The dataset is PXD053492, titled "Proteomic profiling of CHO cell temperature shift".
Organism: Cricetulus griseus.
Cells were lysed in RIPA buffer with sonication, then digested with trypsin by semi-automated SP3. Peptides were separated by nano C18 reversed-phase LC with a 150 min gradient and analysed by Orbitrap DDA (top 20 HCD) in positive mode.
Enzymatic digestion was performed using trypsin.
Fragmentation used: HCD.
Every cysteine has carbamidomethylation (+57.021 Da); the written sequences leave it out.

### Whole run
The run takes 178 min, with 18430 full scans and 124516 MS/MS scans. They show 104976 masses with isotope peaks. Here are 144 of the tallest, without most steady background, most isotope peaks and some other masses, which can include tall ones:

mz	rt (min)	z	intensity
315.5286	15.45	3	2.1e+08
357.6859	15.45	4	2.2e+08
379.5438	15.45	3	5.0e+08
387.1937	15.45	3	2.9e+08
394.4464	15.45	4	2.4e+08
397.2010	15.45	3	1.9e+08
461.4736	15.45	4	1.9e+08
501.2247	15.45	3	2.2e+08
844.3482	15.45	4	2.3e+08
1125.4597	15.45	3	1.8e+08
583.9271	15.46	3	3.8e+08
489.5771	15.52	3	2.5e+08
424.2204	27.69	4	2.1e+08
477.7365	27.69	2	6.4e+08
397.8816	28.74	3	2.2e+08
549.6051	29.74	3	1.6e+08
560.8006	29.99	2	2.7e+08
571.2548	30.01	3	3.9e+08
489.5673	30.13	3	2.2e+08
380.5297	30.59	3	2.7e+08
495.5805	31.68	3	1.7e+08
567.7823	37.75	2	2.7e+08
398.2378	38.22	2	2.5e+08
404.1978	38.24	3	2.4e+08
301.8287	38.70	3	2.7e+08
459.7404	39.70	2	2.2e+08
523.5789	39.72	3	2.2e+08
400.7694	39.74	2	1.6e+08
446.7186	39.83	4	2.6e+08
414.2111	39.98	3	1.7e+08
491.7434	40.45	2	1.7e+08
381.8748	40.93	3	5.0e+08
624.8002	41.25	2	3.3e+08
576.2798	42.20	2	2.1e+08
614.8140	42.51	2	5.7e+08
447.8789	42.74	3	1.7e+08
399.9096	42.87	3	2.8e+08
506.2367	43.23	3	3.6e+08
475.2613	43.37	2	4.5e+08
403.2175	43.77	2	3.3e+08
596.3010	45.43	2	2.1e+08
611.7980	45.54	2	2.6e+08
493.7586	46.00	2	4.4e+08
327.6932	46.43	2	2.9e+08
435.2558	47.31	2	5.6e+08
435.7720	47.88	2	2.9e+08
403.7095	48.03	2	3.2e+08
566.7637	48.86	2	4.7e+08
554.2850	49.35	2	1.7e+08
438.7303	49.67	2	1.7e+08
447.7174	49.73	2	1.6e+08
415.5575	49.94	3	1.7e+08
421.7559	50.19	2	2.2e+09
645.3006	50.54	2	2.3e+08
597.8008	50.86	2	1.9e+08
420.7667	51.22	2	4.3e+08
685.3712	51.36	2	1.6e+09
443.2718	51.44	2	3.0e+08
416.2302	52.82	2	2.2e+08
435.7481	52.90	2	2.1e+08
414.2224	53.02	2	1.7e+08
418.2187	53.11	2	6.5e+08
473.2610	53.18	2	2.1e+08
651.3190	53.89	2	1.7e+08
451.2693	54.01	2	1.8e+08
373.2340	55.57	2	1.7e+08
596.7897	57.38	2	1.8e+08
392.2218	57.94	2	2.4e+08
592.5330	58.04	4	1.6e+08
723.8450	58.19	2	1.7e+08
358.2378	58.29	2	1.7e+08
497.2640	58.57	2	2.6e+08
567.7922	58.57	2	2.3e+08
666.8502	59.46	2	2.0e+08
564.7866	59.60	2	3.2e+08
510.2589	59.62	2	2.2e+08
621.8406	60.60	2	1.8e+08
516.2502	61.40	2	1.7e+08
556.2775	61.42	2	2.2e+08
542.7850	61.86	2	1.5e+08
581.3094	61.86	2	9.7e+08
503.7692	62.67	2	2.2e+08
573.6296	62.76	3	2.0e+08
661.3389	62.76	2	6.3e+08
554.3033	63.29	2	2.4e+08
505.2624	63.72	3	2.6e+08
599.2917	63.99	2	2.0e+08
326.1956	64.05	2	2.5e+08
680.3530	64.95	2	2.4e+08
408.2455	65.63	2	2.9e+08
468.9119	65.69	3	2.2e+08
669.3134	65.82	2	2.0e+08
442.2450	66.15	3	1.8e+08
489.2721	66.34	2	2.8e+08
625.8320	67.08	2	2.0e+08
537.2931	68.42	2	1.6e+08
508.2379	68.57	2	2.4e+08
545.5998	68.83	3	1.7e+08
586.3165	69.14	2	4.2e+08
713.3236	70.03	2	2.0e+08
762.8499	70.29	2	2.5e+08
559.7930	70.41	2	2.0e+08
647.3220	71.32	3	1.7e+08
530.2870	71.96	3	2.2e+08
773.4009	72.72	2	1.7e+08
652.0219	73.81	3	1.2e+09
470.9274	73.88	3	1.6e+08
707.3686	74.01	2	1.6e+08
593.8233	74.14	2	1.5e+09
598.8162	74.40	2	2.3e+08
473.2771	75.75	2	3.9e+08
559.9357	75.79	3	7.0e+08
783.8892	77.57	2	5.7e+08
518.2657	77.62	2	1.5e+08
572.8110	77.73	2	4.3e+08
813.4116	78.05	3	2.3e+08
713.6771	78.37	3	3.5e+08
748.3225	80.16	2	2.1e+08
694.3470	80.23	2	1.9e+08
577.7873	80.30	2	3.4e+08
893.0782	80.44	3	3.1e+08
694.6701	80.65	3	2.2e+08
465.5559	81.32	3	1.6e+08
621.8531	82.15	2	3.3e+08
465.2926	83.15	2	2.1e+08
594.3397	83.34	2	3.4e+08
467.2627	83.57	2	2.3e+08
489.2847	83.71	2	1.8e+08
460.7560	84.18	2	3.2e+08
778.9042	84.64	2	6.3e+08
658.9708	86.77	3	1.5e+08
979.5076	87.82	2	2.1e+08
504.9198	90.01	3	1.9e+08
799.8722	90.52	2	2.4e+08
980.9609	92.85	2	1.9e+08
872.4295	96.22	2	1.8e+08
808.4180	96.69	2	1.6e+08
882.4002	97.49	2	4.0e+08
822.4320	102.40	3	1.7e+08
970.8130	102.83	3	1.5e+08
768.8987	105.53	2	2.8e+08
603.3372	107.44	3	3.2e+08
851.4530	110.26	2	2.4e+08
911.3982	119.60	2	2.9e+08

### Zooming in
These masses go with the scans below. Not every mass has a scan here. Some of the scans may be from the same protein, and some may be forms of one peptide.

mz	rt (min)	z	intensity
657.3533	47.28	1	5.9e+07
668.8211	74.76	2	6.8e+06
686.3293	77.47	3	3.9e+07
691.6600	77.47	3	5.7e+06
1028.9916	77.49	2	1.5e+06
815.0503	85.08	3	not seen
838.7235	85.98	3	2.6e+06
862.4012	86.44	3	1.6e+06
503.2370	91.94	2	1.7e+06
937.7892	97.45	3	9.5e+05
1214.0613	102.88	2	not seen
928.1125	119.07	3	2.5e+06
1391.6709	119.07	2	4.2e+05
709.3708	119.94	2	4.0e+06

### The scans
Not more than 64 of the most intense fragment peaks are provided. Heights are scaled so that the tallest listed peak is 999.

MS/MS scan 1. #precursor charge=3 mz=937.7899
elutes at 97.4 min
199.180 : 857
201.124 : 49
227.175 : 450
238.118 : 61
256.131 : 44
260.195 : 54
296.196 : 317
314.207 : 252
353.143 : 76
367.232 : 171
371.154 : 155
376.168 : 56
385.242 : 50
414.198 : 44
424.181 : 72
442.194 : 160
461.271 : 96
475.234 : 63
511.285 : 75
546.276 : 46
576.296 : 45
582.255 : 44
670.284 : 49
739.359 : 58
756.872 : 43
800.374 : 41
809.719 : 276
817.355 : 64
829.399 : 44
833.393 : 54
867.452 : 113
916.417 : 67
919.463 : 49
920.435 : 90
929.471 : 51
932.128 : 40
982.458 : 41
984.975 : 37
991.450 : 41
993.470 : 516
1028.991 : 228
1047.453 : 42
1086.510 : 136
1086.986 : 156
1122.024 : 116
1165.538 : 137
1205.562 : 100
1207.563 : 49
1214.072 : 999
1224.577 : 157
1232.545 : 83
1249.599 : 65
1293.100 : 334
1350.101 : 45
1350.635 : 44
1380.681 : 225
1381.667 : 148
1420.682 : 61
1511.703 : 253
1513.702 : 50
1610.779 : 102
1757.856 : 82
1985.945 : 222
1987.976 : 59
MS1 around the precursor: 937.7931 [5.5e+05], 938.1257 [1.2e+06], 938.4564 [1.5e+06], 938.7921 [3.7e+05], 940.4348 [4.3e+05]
What each peak is: 260.20: y2 | 461.27: y4 | 576.30: y5 | 739.36: y6 | 867.45: y7 | 1224.58: y10 | 1380.68: y12 | 1511.70: y13 | 1610.78: y14 | 1757.86: y15 | 1985.95: y17 | 993.47: y17²⁺ | 1028.99: y18²⁺ | 1086.51: y19²⁺ | 1122.02: y20²⁺ | 1165.54: y21²⁺ | 1214.07: y22²⁺ | 1249.60: y23²⁺ | 833.39: y23³⁺ | 1293.10: y24²⁺ | 227.18: b2 | 314.21: b3 | 385.24: b4 | 1207.56: y10-NH3 | 1205.56: y22-NH3²⁺ | 296.20: b3-H2O | 367.23: b4-H2O | 199.18: a2 | 932.13: precursor-NH3³⁺ | 201.12: IS internal | 371.15: PSAD internal | 376.17: PMF internal | 442.19: PSADA internal | 475.23: PMFV internal
Call: IISAPSADAPMFVMGVNQDKYDNSLK
Conf.: 0.99
Source protein: Glyceraldehyde-3-phosphate dehydrogenase (GAPDH, P17244)

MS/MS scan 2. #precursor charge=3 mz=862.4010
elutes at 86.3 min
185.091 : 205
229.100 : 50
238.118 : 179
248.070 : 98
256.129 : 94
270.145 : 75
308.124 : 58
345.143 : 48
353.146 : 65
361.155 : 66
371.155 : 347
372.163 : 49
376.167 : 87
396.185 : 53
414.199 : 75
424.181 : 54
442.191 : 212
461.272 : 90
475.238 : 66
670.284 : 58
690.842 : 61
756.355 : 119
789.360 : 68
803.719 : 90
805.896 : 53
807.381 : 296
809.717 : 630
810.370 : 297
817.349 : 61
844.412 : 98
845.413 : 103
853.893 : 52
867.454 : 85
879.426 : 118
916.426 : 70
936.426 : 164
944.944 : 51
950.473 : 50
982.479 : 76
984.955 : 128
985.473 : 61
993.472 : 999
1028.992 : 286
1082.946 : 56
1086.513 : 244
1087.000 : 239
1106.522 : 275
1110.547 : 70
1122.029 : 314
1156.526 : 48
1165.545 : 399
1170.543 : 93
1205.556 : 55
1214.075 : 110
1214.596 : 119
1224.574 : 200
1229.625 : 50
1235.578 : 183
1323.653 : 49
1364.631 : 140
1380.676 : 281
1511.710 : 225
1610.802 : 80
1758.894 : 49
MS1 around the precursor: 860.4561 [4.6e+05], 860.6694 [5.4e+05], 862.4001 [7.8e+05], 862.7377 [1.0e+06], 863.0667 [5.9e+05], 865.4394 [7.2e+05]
Compared with scan 1, this peptide measures about 226.17 Da lighter. The peaks in common include scan 1's y13, y14, y17²⁺, y18²⁺, y19²⁺, y20²⁺, y21²⁺ and y22²⁺.
What each peak is: 461.27: y4 | 867.45: y7 | 982.48: y8 | 1110.55: y9 | 1224.57: y10 | 1323.65: y11 | 1380.68: y12 | 690.84: y12²⁺ | 1511.71: y13 | 756.36: y13²⁺ | 1610.80: y14 | 805.90: y14²⁺ | 879.43: y15²⁺ | 944.94: y16²⁺ | 993.47: y17²⁺ | 1028.99: y18²⁺ | 1086.51: y19²⁺ | 1122.03: y20²⁺ | 1165.55: y21²⁺ | 1214.08: y22²⁺ | 809.72: y22³⁺ | 256.13: b3 | 414.20: b5 | 1205.56: b12 | 936.43: y16-NH3²⁺ | 984.96: y17-NH3²⁺ | 1156.53: y21-H2O²⁺ | 238.12: b3-H2O | 396.19: b5-H2O | 185.09: PS internal | 229.10: PM internal | 345.14: SADA internal | 371.16: PSAD internal | 376.17: PMF internal | 442.19: PSADA internal | 475.24: PMFV internal
Call: SAPSADAPMFVMGVNQDKYDNSLK
Conf.: 0.99
Source protein: Glyceraldehyde-3-phosphate dehydrogenase (GAPDH, P17244)

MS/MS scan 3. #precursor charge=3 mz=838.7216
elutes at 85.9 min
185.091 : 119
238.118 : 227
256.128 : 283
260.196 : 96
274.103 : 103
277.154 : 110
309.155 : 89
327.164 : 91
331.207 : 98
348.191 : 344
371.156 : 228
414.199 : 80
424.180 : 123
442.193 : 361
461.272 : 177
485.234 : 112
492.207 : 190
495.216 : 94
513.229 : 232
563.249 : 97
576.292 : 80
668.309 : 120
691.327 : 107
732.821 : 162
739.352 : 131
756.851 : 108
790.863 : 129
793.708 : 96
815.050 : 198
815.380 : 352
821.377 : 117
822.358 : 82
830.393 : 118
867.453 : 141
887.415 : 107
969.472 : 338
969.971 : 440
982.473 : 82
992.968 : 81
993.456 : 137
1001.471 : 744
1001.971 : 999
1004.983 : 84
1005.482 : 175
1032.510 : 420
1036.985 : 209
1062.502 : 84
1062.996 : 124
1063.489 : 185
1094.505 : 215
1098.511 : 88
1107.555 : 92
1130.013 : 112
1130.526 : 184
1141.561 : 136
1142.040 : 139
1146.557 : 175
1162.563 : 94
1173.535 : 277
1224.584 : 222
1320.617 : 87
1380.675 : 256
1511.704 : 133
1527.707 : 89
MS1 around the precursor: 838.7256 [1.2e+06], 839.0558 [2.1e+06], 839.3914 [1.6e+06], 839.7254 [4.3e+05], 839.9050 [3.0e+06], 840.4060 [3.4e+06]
Relative to scan 2, this peptide measures about 71.04 Da lighter. The peaks in common include that scan's y4, y7, y8, y10 and y12. Moved by the same mass, divided by the ion's charge: that scan's y21²⁺ to 1130.01 (y20²⁺ here).
What each peak is: 260.20: y2 | 461.27: y4 | 576.29: y5 | 739.35: y6 | 867.45: y7 | 982.47: y8 | 1224.58: y10 | 1380.68: y12 | 1527.71: y13 | 887.42: y15²⁺ | 1001.47: y17²⁺ | 1036.99: y18²⁺ | 1094.51: y19²⁺ | 1130.01: y20²⁺ | 1173.54: y21²⁺ | 256.13: b3 | 327.16: b4 | 442.19: b5 | 513.23: b6 | 969.47: y17-CH4SO²⁺ | 992.97: y17-NH3²⁺ | 1004.98: y18-CH4SO²⁺ | 1062.50: y19-CH4SO²⁺ | 238.12: b3-H2O | 309.16: b4-H2O | 424.18: b5-H2O | 495.22: b6-H2O | 414.20: a5 | 485.23: a6 | 274.10: SAD internal | 371.16: PSAD internal | 969.97: y17-CH4SO²⁺ 13C | 1001.97: y17²⁺ 13C | 1005.48: y18-CH4SO²⁺ 13C | 1063.00: y19-CH4SO²⁺ 13C | 1063.49: y19-CH4SO²⁺ 13C2
Call: APSADAPMFVM[Oxidation]GVNQDKYDNSLK
Conf.: 0.80
Not ruled out: APSADAPM[Oxidation]FVMGVNQDKYDNSLK 0.20
These differ only in where the modification sits.
Source protein: Glyceraldehyde-3-phosphate dehydrogenase (GAPDH, P17244)

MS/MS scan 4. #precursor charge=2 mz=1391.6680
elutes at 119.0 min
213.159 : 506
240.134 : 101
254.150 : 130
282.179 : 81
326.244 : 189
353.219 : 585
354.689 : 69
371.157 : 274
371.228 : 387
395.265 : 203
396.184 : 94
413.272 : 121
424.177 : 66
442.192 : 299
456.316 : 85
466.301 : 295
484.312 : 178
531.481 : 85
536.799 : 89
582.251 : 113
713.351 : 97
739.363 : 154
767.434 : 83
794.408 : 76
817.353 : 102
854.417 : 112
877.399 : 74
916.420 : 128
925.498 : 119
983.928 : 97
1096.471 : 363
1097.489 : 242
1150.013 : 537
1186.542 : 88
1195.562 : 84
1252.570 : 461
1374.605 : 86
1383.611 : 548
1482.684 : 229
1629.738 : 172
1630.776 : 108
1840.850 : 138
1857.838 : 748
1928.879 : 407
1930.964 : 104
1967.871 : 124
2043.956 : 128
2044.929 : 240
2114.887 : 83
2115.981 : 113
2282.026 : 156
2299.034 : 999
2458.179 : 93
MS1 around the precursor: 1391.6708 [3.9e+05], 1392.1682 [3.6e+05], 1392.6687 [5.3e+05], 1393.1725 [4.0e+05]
What each peak is: 739.36: y6 | 1096.47: y9 | 1195.56: y10 | 1252.57: y11 | 1383.61: y12 | 1482.68: y13 | 1629.74: y14 | 1857.84: y16 | 1928.88: y17 | 2299.03: y21 | 1150.01: y21²⁺ | 213.16: b2 | 326.24: b3 | 413.27: b4 | 484.31: b5 | 925.50: b10 | 2043.96: b20 | 1840.85: y16-NH3 | 2282.03: y21-NH3 | 395.27: b4-H2O | 466.30: b5-H2O | 456.32: a5 | 371.16: PSAD internal | 442.19: PSADA internal
Call: VIISAPSADAPMFVMGVNQDKYDNSL
Conf.: 0.99
Source protein: Glyceraldehyde-3-phosphate dehydrogenase (GAPDH, P17244)

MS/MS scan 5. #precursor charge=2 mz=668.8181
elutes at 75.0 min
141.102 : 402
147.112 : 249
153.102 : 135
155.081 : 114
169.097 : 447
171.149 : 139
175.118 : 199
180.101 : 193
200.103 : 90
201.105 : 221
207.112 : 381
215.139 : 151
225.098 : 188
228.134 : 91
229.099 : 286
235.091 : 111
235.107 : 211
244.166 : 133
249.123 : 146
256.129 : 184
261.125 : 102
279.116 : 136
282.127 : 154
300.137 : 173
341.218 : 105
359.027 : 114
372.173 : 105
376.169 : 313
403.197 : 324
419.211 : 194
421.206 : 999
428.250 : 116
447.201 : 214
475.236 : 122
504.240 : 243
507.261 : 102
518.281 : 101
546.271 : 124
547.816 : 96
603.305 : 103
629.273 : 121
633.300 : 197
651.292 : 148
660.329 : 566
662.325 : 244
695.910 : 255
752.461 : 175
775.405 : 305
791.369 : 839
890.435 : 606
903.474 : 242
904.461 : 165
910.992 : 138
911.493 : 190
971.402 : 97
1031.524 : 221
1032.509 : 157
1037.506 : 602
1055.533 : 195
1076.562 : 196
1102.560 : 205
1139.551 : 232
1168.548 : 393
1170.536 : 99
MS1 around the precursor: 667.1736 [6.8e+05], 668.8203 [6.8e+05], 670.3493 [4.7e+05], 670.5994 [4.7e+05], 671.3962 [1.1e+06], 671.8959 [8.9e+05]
What each peak is: 147.11: y1 | 504.24: y4 | 603.31: y5 | 660.33: y6 | 791.37: y7 | 890.44: y8 | 1037.51: y9 | 1168.55: y10 | 633.30: y11²⁺ | 169.10: b2 | 300.14: b3 | 447.20: b4 | 546.27: b5 | 282.13: b3-H2O | 141.10: a2 | 419.21: a4 | 518.28: a5 | 376.17: PMF internal | 475.24: PMFV internal
Call: APMFVMGVNQDK
Conf.: 0.99
Source protein: Glyceraldehyde-3-phosphate dehydrogenase (GAPDH, P17244)

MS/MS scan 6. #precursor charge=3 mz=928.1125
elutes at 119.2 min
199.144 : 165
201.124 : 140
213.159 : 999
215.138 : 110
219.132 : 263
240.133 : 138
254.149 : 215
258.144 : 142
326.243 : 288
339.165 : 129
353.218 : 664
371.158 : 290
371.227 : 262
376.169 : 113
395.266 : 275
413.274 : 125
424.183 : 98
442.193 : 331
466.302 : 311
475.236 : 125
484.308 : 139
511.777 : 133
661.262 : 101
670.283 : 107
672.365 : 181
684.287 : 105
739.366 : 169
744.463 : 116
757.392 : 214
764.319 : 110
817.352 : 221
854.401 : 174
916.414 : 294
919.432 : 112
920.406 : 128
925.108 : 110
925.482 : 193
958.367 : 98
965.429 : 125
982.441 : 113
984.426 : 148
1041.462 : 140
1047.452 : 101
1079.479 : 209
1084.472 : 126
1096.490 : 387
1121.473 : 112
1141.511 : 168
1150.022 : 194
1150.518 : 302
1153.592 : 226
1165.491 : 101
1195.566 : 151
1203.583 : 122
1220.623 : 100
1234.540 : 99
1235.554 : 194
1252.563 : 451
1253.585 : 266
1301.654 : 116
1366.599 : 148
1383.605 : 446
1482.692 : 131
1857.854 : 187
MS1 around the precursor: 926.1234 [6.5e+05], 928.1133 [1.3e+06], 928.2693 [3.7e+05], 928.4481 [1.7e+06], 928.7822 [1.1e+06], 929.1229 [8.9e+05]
Same neutral mass as scan 4, at another charge and at about the same time. Recurring here: that scan's y6, y9, y10, y11, y12, y13, y16 and y21²⁺.
What each peak is: 219.13: y2 | 739.37: y6 | 854.40: y7 | 982.44: y8 | 1096.49: y9 | 1195.57: y10 | 1252.56: y11 | 1383.61: y12 | 1482.69: y13 | 1857.85: y16 | 1150.02: y21²⁺ | 213.16: b2 | 326.24: b3 | 413.27: b4 | 484.31: b5 | 925.48: b10 | 1153.59: b12 | 201.12: y2-H2O | 965.43: y8-NH3 | 1079.48: y9-NH3 | 1235.55: y11-NH3 | 1366.60: y12-NH3 | 920.41: y16-H2O²⁺ | 1141.51: y21-NH3²⁺ | 395.27: b4-H2O | 466.30: b5-H2O | 371.16: PSAD internal | 376.17: PMF internal | 442.19: PSADA internal | 475.24: PMFV internal | 1150.52: y21²⁺ 13C
Call: VIISAPSADAPMFVMGVNQDKYDNSL
Conf.: 0.99
Source protein: Glyceraldehyde-3-phosphate dehydrogenase (GAPDH, P17244)

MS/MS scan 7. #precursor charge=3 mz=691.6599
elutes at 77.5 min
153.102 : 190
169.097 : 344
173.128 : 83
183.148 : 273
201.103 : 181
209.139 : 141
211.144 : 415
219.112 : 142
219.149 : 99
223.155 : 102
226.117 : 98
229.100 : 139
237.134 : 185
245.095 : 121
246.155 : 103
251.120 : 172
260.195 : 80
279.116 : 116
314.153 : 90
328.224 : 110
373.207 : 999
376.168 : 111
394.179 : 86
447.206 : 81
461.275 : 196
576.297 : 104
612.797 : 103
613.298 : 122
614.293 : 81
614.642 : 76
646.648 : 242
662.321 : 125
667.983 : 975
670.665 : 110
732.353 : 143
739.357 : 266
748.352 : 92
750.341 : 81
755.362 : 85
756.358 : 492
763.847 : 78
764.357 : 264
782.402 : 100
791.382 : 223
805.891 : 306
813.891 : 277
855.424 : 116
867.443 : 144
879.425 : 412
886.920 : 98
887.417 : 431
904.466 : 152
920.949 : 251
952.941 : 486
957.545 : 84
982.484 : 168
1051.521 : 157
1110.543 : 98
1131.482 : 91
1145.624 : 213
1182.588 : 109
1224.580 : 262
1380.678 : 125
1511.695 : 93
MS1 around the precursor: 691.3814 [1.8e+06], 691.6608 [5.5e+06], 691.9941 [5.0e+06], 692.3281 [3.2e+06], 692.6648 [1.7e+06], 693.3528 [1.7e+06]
Compared with scan 2, the neutral mass is about 512.22 Da lighter. The peaks in common include that scan's y4, y7, y8, y9, y10 and y12.
What each peak is: 260.20: y2 | 461.28: y4 | 576.30: y5 | 739.36: y6 | 867.44: y7 | 982.48: y8 | 1110.54: y9 | 1224.58: y10 | 612.80: y10²⁺ | 662.32: y11²⁺ | 1380.68: y12 | 764.36: y13²⁺ | 813.89: y14²⁺ | 887.42: y15²⁺ | 952.94: y16²⁺ | 667.98: y17³⁺ | 169.10: b2 | 447.21: b4 | 750.34: b7 | 732.35: y13-CH4SO²⁺ | 755.36: y13-H2O²⁺ | 855.42: y15-CH4SO²⁺ | 920.95: y16-CH4SO²⁺ | 376.17: PMF internal | 394.18: FVM[Oxidation] internal | 613.30: y10²⁺ 13C
Call: APMFVM[Oxidation]GVNQDKYDNSLK
Conf.: 0.55
Not ruled out: APM[Oxidation]FVMGVNQDKYDNSLK 0.45
These differ only in where the modification sits.
Source protein: Glyceraldehyde-3-phosphate dehydrogenase (GAPDH, P17244)

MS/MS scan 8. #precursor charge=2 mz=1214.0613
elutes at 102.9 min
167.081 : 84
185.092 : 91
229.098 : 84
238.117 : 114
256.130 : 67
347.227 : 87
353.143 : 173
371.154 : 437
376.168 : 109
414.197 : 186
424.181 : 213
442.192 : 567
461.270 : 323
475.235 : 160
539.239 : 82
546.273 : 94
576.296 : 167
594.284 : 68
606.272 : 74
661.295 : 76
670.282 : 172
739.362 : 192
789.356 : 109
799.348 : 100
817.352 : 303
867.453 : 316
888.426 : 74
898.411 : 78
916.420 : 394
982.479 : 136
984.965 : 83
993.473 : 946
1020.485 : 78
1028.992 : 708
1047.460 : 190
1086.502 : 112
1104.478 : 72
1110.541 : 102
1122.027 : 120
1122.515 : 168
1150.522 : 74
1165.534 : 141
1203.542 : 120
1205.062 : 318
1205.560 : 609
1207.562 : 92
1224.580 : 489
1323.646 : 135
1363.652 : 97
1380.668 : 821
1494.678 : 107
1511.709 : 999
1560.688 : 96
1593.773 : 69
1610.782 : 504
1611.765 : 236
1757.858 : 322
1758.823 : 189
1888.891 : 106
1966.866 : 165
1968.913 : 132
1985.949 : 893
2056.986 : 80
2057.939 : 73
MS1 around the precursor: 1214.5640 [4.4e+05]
Relative to scan 2, the neutral mass is about 158.07 Da lighter. Recurring here: scan 2's y12, y13, y14, y17²⁺, y18²⁺, y19²⁺, y20²⁺ and y21²⁺. Moved by the same mass: scan 2's b5 to 256.13 (b3 here), b12 to 1047.46 (b10 here).
What each peak is: 347.23: y3 | 461.27: y4 | 576.30: y5 | 739.36: y6 | 867.45: y7 | 982.48: y8 | 1110.54: y9 | 1224.58: y10 | 1323.65: y11 | 1380.67: y12 | 1511.71: y13 | 1610.78: y14 | 1757.86: y15 | 1888.89: y16 | 1985.95: y17 | 993.47: y17²⁺ | 2056.99: y18 | 1028.99: y18²⁺ | 1086.50: y19²⁺ | 1122.03: y20²⁺ | 1165.53: y21²⁺ | 185.09: b2 | 256.13: b3 | 371.15: b4 | 442.19: b5 | 539.24: b6 | 670.28: b7 | 817.35: b8 | 916.42: b9 | 1047.46: b10 | 1104.48: b11 | 1203.54: b12 | 1560.69: b15 | 1966.87: b18 | 1207.56: y10-NH3 | 1363.65: y12-NH3 | 1494.68: y13-NH3 | 1968.91: y17-NH3 | 984.97: y17-NH3²⁺ | 1020.49: y18-NH3²⁺ | 167.08: b2-H2O | 238.12: b3-H2O | 353.14: b4-H2O | 424.18: b5-H2O | 799.35: b8-H2O | 898.41: b9-H2O | 414.20: a5 | 789.36: a8 | 888.43: a9 | 1205.06: precursor-H2O²⁺ | 1205.56: precursor-NH3²⁺ | 229.10: PM internal | 376.17: PMF internal | 475.24: PMFV internal | 606.27: PMFVM internal
Call: PSADAPMFVMGVNQDKYDNSLK
Conf.: 0.99
Source protein: Glyceraldehyde-3-phosphate dehydrogenase (GAPDH, P17244)

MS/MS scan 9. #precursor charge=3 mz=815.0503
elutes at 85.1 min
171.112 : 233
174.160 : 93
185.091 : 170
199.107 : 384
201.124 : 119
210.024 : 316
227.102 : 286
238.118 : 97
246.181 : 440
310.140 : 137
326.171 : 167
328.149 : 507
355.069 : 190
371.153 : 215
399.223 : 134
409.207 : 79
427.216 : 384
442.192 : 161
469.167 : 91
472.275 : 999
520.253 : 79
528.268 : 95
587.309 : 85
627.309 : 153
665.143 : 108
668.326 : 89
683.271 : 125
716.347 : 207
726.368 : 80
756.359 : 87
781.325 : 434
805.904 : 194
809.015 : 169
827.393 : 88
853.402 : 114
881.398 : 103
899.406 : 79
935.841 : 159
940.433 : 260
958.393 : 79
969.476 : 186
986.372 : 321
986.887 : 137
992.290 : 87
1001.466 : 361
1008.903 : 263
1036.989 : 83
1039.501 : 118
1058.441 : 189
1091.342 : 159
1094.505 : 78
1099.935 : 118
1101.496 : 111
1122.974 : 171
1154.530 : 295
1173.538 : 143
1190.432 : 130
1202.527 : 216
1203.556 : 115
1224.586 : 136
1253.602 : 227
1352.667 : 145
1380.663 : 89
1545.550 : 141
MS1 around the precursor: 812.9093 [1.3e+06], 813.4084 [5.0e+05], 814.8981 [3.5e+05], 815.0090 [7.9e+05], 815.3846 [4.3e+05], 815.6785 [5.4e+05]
Compared with scan 8, the neutral mass is about 16.02 Da heavier. Shared peaks include scan 8's b2, b4, b5, y10 and y12. Shifted by that mass, divided by the ion's charge: that scan's y17²⁺ to 1001.47, y18²⁺ to 1036.99, y19²⁺ to 1094.51, y21²⁺ to 1173.54.
What each peak is: 1224.59: y10 | 1380.66: y12 | 756.36: y13²⁺ | 805.90: y14²⁺ | 1001.47: y17²⁺ | 1036.99: y18²⁺ | 1094.51: y19²⁺ | 1173.54: y21²⁺ | 185.09: b2 | 371.15: b4 | 442.19: b5 | 969.48: y17-CH4SO²⁺ | 238.12: b3-H2O
Call: PSADAPM[Oxidation]FVMGVNQDKYDNSLK
Conf.: 0.80
Not ruled out: PSADAPMFVM[Oxidation]GVNQDKYDNSLK 0.05
These differ only in where the modification sits.
Source protein: Glyceraldehyde-3-phosphate dehydrogenase (GAPDH, P17244)

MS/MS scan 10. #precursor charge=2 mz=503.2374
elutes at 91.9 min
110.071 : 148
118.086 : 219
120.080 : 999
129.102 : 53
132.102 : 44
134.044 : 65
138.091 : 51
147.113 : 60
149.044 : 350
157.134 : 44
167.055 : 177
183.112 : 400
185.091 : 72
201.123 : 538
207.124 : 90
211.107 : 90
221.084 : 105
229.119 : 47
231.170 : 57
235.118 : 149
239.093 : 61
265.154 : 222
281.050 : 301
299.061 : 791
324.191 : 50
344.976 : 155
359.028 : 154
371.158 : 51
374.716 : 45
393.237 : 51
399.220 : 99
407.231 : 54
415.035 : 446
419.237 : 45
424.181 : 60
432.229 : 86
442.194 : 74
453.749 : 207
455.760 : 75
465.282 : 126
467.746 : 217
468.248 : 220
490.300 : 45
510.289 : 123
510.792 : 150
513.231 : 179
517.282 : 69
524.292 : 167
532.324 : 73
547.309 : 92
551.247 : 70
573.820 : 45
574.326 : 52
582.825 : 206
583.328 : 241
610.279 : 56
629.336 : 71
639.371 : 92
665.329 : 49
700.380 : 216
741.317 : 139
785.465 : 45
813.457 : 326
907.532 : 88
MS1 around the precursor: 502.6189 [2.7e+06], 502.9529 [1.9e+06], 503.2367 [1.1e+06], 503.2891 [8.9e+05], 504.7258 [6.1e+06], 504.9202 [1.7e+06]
What each peak is: 118.09: y1 | 265.15: y2 | 442.19: b5 | 513.23: b6 | 610.28: b7 | 741.32: b8 | 424.18: b5-H2O | 120.08: immonium F
Call: APSADAPMFV
Conf.: 0.80
Source protein: Glyceraldehyde-3-phosphate dehydrogenase (GAPDH, P17244), if the peptide is right

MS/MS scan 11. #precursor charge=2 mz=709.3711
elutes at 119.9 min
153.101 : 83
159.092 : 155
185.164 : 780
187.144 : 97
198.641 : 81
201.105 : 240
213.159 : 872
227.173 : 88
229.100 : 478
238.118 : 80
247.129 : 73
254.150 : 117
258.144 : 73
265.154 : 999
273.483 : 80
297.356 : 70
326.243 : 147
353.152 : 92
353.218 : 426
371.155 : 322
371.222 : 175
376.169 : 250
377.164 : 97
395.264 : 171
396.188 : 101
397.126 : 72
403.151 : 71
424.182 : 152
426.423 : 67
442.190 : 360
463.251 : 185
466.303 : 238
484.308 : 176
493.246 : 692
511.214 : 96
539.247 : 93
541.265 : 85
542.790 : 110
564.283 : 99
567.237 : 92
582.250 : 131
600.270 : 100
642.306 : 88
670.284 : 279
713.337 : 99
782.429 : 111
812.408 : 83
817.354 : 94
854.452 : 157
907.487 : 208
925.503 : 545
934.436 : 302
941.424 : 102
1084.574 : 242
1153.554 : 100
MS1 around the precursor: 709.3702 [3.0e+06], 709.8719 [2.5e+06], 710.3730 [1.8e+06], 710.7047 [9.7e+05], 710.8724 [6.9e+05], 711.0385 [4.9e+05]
Relative to scan 6, the neutral mass is about 1364.59 Da lighter. The peaks in common include scan 6's b2, b3, b5 and b10.
What each peak is: 265.15: y2 | 396.19: y3 | 493.25: y4 | 564.28: y5 | 934.44: y9 | 213.16: b2 | 326.24: b3 | 484.31: b5 | 854.45: b9 | 925.50: b10 | 395.26: b4-H2O | 466.30: b5-H2O | 907.49: b10-H2O | 185.16: a2 | 201.11: PM-CO internal | 227.17: II internal | 229.10: PM internal | 371.16: PSAD internal | 376.17: PMF internal | 442.19: PSADA internal | 539.25: PSADAP internal
Call: VIISAPSADAPMFV
Conf.: 0.80
Not ruled out: VILSAPSADAPMFV 0.15
I/L variants: identical fragment masses.
Source protein: Glyceraldehyde-3-phosphate dehydrogenase (GAPDH, P17244)

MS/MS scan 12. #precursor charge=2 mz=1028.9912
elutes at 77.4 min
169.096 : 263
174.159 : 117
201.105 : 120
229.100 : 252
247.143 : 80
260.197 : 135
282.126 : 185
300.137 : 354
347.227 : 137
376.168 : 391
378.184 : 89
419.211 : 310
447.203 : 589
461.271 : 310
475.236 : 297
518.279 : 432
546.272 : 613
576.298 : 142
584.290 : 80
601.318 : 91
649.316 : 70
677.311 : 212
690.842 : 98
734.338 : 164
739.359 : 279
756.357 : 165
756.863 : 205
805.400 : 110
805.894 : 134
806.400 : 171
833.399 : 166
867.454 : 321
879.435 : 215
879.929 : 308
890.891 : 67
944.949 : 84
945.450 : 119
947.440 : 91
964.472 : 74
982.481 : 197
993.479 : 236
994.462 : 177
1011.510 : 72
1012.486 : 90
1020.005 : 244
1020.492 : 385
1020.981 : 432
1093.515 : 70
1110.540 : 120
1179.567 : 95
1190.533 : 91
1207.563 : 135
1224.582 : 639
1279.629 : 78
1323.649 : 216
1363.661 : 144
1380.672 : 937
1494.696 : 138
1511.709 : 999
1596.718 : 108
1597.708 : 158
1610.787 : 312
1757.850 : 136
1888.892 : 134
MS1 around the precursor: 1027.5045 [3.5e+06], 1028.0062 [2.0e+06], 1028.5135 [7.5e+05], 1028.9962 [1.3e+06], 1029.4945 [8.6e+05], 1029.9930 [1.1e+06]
Relative to scan 8, the neutral mass is about 370.14 Da lighter. The peaks in common include scan 8's y10, y11, y12, y13, y14, y15, y16 and y17²⁺. Shifted by that mass: that scan's b6 to 169.10 (b2 here), b7 to 300.14 (b3 here), b8 to 447.20 (b4 here), b9 to 546.27 (b5 here), b10 to 677.31 (b6 here).
What each peak is: 260.20: y2 | 347.23: y3 | 461.27: y4 | 576.30: y5 | 739.36: y6 | 867.45: y7 | 982.48: y8 | 1110.54: y9 | 1224.58: y10 | 1323.65: y11 | 1380.67: y12 | 690.84: y12²⁺ | 1511.71: y13 | 756.36: y13²⁺ | 1610.79: y14 | 805.89: y14²⁺ | 1757.85: y15 | 879.44: y15²⁺ | 1888.89: y16 | 944.95: y16²⁺ | 993.48: y17²⁺ | 169.10: b2 | 300.14: b3 | 447.20: b4 | 546.27: b5 | 677.31: b6 | 734.34: b7 | 833.40: b8 | 947.44: b9 | 1190.53: b11 | 1596.72: b14 | 964.47: y8-H2O | 1093.52: y9-NH3 | 1207.56: y10-NH3 | 1363.66: y12-NH3 | 1494.70: y13-NH3 | 282.13: b3-H2O | 890.89: b16-NH3²⁺ | 419.21: a4 | 518.28: a5 | 649.32: a6 | 1020.49: precursor-NH3²⁺ | 201.11: PM-CO internal | 229.10: PM internal | 247.14: FV internal | 376.17: PMF internal | 378.18: MFV internal | 475.24: PMFV internal | 756.86: y13²⁺ 13C | 806.40: y14²⁺ 13C | 879.93: y15²⁺ 13C | 945.45: y16²⁺ 13C
Call: APMFVMGVNQDKYDNSLK
Conf.: 0.99
Source protein: Glyceraldehyde-3-phosphate dehydrogenase (GAPDH, P17244)

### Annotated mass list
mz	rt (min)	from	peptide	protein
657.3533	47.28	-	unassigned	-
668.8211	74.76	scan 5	APMFVMGVNQDK	GAPDH
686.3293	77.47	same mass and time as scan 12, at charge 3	APMFVMGVNQDKYDNSLK	GAPDH
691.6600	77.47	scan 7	APMFVM[Oxidation]GVNQDKYDNSLK (site uncertain)	GAPDH
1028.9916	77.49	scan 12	APMFVMGVNQDKYDNSLK	GAPDH
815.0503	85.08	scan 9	PSADAPM[Oxidation]FVMGVNQDKYDNSLK (site uncertain)	GAPDH
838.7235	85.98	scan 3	APSADAPMFVM[Oxidation]GVNQDKYDNSLK (site uncertain)	GAPDH
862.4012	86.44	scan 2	SAPSADAPMFVMGVNQDKYDNSLK	GAPDH
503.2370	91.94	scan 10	APSADAPMFV (uncertain)	GAPDH, if the peptide is right
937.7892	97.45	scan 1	IISAPSADAPMFVMGVNQDKYDNSLK	GAPDH
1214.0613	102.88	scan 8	PSADAPMFVMGVNQDKYDNSLK	GAPDH
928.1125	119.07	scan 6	VIISAPSADAPMFVMGVNQDKYDNSL	GAPDH
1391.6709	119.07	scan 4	VIISAPSADAPMFVMGVNQDKYDNSL	GAPDH
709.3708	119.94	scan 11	VIISAPSADAPMFV (I or L uncertain)	GAPDH

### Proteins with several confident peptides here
- Scans 1, 2, 3, 4, 5, 6, 7, 8, 9, 11 and 12: 8 peptides of Glyceraldehyde-3-phosphate dehydrogenase (GAPDH, P17244). These scans cover residues 117-143 of its 333 residues. Scan 10 may belong here too.